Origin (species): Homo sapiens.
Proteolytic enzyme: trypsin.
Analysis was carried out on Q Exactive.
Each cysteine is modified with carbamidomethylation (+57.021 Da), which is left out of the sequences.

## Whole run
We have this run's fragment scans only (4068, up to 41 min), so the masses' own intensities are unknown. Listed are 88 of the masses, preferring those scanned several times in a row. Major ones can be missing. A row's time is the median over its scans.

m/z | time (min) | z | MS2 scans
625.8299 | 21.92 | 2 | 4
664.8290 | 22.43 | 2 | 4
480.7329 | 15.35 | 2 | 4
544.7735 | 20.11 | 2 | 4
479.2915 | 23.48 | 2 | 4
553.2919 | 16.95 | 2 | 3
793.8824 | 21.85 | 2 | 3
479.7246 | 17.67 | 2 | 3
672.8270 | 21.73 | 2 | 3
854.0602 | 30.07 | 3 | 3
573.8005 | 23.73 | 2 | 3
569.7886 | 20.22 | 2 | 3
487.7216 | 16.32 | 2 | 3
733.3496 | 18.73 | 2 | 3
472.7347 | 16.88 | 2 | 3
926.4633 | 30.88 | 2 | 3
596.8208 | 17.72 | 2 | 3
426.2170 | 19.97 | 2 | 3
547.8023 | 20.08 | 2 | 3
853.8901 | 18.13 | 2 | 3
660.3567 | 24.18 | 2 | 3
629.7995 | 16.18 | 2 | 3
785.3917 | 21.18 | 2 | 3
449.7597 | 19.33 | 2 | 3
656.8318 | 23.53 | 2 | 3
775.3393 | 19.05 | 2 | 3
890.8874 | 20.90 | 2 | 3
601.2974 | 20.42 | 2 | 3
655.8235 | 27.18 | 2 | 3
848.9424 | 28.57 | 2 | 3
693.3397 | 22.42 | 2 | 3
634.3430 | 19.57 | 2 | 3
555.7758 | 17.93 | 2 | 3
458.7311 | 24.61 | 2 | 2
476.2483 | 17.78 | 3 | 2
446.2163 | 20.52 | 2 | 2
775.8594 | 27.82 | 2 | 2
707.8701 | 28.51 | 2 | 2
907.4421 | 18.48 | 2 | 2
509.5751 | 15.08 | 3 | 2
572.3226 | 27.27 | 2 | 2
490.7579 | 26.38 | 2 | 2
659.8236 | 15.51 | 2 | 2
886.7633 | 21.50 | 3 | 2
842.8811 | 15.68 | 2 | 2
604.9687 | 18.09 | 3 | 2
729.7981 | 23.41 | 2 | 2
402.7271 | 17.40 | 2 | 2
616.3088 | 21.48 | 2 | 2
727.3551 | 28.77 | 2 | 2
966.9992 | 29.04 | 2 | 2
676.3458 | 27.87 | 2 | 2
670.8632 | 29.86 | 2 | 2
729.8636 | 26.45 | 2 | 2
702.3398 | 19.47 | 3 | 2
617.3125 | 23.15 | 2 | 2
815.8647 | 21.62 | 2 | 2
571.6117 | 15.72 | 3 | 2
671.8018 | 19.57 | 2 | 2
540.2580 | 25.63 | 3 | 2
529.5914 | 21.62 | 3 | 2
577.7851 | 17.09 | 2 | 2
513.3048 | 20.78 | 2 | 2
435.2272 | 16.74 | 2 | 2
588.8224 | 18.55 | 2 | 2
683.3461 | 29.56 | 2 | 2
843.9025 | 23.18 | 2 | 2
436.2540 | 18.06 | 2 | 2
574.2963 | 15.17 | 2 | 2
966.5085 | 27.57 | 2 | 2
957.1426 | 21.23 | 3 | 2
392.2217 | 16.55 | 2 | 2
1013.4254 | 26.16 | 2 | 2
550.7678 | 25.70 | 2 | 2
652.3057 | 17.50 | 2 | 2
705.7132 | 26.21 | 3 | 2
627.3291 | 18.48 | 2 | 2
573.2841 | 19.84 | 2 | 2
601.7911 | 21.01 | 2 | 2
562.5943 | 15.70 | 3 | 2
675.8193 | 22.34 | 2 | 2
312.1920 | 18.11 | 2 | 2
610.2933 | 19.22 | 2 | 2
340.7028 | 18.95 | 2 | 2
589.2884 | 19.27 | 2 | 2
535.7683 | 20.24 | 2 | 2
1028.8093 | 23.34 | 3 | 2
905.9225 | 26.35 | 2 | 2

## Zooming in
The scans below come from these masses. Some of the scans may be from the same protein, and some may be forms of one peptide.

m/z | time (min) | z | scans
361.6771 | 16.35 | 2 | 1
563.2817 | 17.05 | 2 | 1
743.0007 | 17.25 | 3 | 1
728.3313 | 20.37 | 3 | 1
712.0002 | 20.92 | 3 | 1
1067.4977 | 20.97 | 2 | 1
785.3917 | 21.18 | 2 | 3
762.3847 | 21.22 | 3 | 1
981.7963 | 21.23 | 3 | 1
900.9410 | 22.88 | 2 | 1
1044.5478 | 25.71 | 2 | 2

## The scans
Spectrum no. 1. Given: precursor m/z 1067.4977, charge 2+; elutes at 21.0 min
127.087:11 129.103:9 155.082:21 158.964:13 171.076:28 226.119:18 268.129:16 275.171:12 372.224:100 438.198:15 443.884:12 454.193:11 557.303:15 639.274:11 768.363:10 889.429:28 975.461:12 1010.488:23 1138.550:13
Plausible peptides:
1. GEP[+15.9949]GPP[+15.9949]GPAGFAGPP[+15.9949]GADGQPGAK: less likely
From: Collagen alpha-1(I) chain (COL1A1, P02452), if the peptide is right
Annotated peaks:
y3 275.171
y4 372.224
y6 557.303
y11 1010.488
y13 1138.550
y20^2 889.429
b5 454.193
y1-H2O 129.103
int GP-CO 127.087
int GP 155.082
int P[+15.9949]G 171.076
int QP 226.119
int P[+15.9949]GP 268.129
int P[+15.9949]GPP[+15.9949]G 438.198

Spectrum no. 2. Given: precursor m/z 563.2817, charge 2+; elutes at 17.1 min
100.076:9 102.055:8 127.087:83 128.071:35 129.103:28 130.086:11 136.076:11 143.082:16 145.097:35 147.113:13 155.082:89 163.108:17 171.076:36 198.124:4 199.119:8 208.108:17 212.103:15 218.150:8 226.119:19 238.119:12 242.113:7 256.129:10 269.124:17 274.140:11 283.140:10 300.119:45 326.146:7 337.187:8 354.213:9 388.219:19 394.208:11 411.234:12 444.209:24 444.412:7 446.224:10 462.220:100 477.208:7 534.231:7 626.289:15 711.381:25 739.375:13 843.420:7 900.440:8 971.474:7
Plausible peptides: none found

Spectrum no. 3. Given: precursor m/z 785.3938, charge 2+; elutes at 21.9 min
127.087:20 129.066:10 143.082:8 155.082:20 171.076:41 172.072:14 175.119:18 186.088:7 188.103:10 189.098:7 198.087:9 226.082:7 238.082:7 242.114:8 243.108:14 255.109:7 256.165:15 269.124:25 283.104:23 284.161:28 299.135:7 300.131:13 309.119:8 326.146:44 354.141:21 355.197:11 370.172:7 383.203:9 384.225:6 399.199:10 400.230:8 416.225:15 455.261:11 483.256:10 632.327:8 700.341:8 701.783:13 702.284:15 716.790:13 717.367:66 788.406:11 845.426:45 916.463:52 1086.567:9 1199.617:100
Plausible peptides:
1. GANGAP[+15.9949]GIAGAPGFP[+15.9949]GAR: about even
2. GANGAP[+15.9949]GIAGAP[+15.9949]GFPGAR: less likely
The peaks do not settle the modification site.
From: Collagen alpha-1(I) chain (COL1A1, P02452), if the peptide is right
Annotated peaks (best match):
y1 175.119
y4 416.225
y7 717.367
y8 788.406
y9 845.426
y10 916.463
y12 1086.567
y13 1199.617
b2 129.066
b3 243.108
b4 300.131
y4-NH3 399.199
y7-NH3 700.341
b3-NH3 226.082
b4-NH3 283.104
b5-NH3 354.141
int PG-CO 127.087
int P[+15.9949]G-CO 143.082
int PG 155.082
int P[+15.9949]G 171.076
int NG 172.072
int AN 186.088
int GAP[+15.9949] 242.114
int P[+15.9949]GI 284.161
int GAP[+15.9949]G 299.135
int AP[+15.9949]GI 355.197
int P[+15.9949]GIAGA 483.256

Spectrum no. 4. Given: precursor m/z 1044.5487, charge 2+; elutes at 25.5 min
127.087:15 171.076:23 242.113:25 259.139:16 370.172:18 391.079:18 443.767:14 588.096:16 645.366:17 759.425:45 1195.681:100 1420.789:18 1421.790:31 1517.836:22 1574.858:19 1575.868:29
Plausible peptides:
1. GSP[+15.9949]GAQGPPGAP[+15.9949]GPLGIAGITGAR: less likely
From: Collagen alpha-1(III) chain (COL3A1, P02461), if the peptide is right
Annotated peaks:
y7 645.366
y13 1195.681
y16 1420.789
y17 1517.836
y17^2 759.425
y18 1574.858
int P[+15.9949]G 171.076
int P[+15.9949]GA 242.113
int P[+15.9949]GAQ 370.172
y16 isotope 1421.790
y18 isotope 1575.868

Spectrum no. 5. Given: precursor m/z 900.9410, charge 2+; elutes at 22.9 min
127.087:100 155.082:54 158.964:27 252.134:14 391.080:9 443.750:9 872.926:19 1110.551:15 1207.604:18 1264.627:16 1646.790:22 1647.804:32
Plausible peptides:
1. GPPGPMGPPGLAGPP[+15.9949]GESGR: less likely
2. GPPGPMGPP[+15.9949]GLAGPPGESGR: less likely
3. GPPGPMGPP[+15.9949]GIAGPPGESGR: less likely
From: Collagen alpha-1(I) chain (COL1A1, P02452), if the peptide is right
Annotated peaks (best match):
y12 1110.551
y13 1207.604
y14 1264.627
y18 1646.790
b2 155.082
b3 252.134
a2 127.087
y18 isotope 1647.804

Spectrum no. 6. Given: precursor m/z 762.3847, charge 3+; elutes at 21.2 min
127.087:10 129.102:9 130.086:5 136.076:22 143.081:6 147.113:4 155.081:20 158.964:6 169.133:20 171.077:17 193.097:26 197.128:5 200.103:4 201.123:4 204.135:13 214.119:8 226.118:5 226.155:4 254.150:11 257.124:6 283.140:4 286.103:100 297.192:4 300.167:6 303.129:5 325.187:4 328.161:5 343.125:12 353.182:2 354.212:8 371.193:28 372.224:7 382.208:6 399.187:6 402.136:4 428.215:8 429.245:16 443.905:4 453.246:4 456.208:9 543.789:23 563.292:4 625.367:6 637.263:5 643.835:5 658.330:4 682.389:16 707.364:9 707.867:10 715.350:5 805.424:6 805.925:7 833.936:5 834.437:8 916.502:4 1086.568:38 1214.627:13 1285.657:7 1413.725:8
Plausible peptides: no peptide assigned

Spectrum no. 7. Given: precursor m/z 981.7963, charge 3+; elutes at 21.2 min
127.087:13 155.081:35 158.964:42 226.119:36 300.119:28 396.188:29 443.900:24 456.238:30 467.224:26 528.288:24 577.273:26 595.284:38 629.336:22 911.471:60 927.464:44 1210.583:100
Plausible peptides:
1. GPP[+15.9949]GAAGAP[+15.9949]GPQGFQGPAGEP[+15.9949]GEPGQTGPAGAR: less likely
From: Collagen alpha-2(I) chain (COL1A2, P08123), if the peptide is right
Annotated peaks:
y6 528.288
y7 629.336
y10 911.471
y10^2 456.238
y13 1210.583
b2 155.081
b5 396.188
b6 467.224
b8 595.284
b8-H2O 577.273
a2 127.087
int PQ 226.119
int GEP[+15.9949] 300.119

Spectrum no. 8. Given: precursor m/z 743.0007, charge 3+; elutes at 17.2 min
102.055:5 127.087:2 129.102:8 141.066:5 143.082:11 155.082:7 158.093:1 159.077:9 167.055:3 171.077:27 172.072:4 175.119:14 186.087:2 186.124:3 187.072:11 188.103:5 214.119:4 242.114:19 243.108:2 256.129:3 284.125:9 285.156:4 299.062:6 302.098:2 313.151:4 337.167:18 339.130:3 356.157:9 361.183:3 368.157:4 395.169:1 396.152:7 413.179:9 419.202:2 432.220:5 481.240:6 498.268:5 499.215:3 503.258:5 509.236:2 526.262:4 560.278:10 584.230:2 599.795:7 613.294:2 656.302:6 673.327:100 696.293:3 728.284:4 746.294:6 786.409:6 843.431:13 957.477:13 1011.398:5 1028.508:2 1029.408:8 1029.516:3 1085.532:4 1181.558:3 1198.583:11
Plausible peptides:
1. GEDGKDGSPGEP[+15.9949]GANGLP[+15.9949]GAAGER: highly likely
From: Collagen alpha-1(III) chain (COL3A1, P02461)
Annotated peaks:
y1 175.119
y3 361.183
y4 432.220
y5 503.258
y6 560.278
y7 673.327
y7^2 337.167
y8 786.409
y9 843.431
y10 957.477
y11 1028.508
y12 1085.532
y13 1198.583
y13^2 599.795
b2 187.072
b3 302.098
b8 746.294
b11 1029.408
y1-NH3 158.093
y7-NH3 656.302
y13-NH3 1181.558
b6-H2O 584.230
b8-H2O 728.284
b11-H2O 1011.398
a2 159.077
int PG-CO 127.087
int AA 143.082
int PG 155.082
int P[+15.9949]G 171.077
int NG 172.072
int AN 186.087
int GK 186.124
int GSP 242.114
int GAN 243.108
int PGE 284.125
int NGL 285.156
int P[+15.9949]GAA 313.151
int P[+15.9949]GAN 356.157
int P[+15.9949]GANG 413.179
int P[+15.9949]GAAGE 499.215
int P[+15.9949]GANGL 526.262
imm(E) 102.055
y11 isotope 1029.516

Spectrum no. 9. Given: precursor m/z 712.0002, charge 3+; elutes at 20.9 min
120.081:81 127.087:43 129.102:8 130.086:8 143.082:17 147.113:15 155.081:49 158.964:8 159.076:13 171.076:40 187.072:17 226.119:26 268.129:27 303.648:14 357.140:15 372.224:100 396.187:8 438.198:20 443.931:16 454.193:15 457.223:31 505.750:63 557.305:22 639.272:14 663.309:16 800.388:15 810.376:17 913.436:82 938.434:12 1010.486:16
Plausible peptides:
1. GEP[+15.9949]GPP[+15.9949]GPAGFAGPP[+15.9949]GADGQPGAK: less likely
From: Collagen alpha-1(I) chain (COL1A1, P02452), if the peptide is right
Annotated peaks:
y1 147.113
y4 372.224
y6 557.305
y9 800.388
y10 913.436
y10^2 457.223
y11 1010.486
y11^2 505.750
b2 187.072
b4 357.140
b5 454.193
y1-H2O 129.102
y1-NH3 130.086
y15-NH3^2 663.309
a2 159.076
int GP-CO 127.087
int P[+15.9949]G-CO 143.082
int GP 155.081
int P[+15.9949]G 171.076
int QP 226.119
int P[+15.9949]GP 268.129
int P[+15.9949]GPAG 396.187
int P[+15.9949]GPP[+15.9949]G 438.198
imm(F) 120.081

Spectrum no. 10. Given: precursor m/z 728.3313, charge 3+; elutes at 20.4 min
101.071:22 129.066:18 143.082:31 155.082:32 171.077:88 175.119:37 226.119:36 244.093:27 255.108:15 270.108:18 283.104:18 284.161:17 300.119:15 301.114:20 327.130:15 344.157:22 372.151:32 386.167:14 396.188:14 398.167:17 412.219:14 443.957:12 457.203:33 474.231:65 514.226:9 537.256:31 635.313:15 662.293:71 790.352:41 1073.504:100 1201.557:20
Plausible peptides:
1. GDAGAPGAP[+15.9949]GSQGAP[+15.9949]GLQGMP[+15.9949]GER: less likely
2. GDAGAP[+15.9949]GAPGSQGAP[+15.9949]GLQGMP[+15.9949]GER: less likely
The peaks do not settle the modification site.
From: Collagen alpha-1(I) chain (COL1A1, P02452), if the peptide is right
Annotated peaks (best match):
y1 175.119
y4 474.231
y6 662.293
y7 790.352
y10 1073.504
y10^2 537.256
y12 1201.557
b3 244.093
b4 301.114
b5 372.151
y3-NH3 344.157
y4-NH3 457.203
b4-H2O 283.104
int AG 129.066
int P[+15.9949]G-CO 143.082
int PG 155.082
int P[+15.9949]G 171.077
int GAP 226.119
int P[+15.9949]GL 284.161
int P[+15.9949]GE 300.119
int P[+15.9949]GSQ 386.167
int PGAP[+15.9949]G 396.188
int P[+15.9949]GLQ 412.219
int P[+15.9949]GSQGA 514.226
imm(Q) 101.071

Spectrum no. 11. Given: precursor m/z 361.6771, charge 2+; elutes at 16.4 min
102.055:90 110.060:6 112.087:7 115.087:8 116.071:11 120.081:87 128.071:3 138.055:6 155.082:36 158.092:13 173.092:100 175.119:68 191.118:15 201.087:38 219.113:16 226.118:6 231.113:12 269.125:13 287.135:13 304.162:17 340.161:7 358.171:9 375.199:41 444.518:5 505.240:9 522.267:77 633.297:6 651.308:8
Plausible peptides: none found

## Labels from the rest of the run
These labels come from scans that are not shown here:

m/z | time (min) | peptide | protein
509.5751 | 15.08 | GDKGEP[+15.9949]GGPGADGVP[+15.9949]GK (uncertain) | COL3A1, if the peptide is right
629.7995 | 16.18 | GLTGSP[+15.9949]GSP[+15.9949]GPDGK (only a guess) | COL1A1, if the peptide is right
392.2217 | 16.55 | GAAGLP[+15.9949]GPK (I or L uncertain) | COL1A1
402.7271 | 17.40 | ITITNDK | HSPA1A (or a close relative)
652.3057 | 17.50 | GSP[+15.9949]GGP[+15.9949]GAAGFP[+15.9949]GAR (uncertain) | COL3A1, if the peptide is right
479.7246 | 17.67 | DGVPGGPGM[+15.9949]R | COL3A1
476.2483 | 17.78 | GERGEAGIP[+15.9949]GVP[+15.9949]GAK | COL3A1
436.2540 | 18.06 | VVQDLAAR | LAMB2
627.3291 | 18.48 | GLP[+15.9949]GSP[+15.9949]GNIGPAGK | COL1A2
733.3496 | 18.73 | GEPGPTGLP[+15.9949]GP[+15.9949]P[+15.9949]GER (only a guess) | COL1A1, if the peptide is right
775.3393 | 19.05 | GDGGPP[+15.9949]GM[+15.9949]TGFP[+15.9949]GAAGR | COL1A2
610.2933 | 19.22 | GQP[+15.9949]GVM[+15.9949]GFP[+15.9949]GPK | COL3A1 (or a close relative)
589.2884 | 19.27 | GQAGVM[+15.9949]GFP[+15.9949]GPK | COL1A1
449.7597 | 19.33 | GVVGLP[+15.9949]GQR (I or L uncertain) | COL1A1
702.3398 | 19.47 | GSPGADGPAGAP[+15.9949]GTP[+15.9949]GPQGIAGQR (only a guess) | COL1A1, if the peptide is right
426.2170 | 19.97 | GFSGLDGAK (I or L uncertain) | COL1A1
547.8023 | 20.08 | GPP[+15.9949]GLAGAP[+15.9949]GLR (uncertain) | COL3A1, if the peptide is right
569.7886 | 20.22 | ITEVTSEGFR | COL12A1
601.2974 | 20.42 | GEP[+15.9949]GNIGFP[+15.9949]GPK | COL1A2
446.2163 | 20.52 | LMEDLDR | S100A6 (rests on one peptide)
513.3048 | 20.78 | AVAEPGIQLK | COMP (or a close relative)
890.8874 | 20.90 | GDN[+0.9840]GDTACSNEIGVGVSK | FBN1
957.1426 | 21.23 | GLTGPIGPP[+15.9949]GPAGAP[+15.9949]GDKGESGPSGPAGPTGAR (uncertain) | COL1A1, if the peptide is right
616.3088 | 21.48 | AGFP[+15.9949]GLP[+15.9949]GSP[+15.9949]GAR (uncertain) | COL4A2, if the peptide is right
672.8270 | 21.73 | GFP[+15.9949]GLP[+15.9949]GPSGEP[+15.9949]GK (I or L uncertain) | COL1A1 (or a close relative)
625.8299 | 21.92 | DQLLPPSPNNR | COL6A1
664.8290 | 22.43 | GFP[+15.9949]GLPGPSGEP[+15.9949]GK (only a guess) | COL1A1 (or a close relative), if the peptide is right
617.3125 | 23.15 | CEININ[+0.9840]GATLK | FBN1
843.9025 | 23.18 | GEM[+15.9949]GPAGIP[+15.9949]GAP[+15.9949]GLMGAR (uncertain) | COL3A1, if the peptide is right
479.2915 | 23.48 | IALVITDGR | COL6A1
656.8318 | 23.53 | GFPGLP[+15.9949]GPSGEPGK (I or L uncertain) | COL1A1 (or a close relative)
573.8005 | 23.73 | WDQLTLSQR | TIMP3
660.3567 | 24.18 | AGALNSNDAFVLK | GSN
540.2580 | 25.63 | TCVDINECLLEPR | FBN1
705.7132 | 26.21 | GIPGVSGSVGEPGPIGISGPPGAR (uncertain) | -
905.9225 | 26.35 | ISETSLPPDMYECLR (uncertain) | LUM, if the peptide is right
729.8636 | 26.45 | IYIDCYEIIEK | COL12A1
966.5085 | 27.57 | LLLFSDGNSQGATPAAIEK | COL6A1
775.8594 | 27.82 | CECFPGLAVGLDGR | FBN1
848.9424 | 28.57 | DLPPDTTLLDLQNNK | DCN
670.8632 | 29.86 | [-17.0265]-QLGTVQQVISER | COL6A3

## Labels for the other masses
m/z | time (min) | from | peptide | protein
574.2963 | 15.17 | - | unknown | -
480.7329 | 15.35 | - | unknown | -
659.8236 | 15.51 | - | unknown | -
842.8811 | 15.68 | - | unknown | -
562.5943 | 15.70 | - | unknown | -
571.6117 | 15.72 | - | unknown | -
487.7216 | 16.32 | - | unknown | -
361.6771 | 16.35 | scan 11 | unknown | -
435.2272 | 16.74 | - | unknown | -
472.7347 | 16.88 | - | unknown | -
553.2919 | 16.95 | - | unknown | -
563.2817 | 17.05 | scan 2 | unknown | -
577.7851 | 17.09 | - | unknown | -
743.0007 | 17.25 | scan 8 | GEDGKDGSPGEP[+15.9949]GANGLP[+15.9949]GAAGER | COL3A1
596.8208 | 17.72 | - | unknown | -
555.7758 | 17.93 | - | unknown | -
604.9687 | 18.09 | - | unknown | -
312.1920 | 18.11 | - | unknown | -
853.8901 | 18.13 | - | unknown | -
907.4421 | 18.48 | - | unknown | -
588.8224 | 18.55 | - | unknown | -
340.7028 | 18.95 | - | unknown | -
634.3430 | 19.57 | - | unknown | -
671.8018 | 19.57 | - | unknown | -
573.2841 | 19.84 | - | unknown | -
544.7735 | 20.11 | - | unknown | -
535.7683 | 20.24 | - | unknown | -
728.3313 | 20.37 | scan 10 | GDAGAPGAP[+15.9949]GSQGAP[+15.9949]GLQGMP[+15.9949]GER (only a guess) | COL1A1, if the peptide is right
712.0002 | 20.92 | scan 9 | GEP[+15.9949]GPP[+15.9949]GPAGFAGPP[+15.9949]GADGQPGAK (only a guess) | COL1A1, if the peptide is right
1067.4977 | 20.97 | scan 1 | GEP[+15.9949]GPP[+15.9949]GPAGFAGPP[+15.9949]GADGQPGAK (only a guess) | COL1A1, if the peptide is right
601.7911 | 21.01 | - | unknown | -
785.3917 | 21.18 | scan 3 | GANGAP[+15.9949]GIAGAPGFP[+15.9949]GAR (uncertain) | COL1A1, if the peptide is right
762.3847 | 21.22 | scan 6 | unknown | -
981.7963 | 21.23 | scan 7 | GPP[+15.9949]GAAGAP[+15.9949]GPQGFQGPAGEP[+15.9949]GEPGQTGPAGAR (only a guess) | COL1A2, if the peptide is right
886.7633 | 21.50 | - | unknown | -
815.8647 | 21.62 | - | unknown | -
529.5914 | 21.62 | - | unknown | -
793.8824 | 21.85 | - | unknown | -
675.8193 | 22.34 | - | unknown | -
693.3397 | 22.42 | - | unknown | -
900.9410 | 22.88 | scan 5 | GPPGPMGPPGLAGPP[+15.9949]GESGR (only a guess) | COL1A1, if the peptide is right
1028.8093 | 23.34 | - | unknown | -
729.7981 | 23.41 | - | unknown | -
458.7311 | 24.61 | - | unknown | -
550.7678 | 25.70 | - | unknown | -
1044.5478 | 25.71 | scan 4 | GSP[+15.9949]GAQGPPGAP[+15.9949]GPLGIAGITGAR (only a guess) | COL3A1, if the peptide is right
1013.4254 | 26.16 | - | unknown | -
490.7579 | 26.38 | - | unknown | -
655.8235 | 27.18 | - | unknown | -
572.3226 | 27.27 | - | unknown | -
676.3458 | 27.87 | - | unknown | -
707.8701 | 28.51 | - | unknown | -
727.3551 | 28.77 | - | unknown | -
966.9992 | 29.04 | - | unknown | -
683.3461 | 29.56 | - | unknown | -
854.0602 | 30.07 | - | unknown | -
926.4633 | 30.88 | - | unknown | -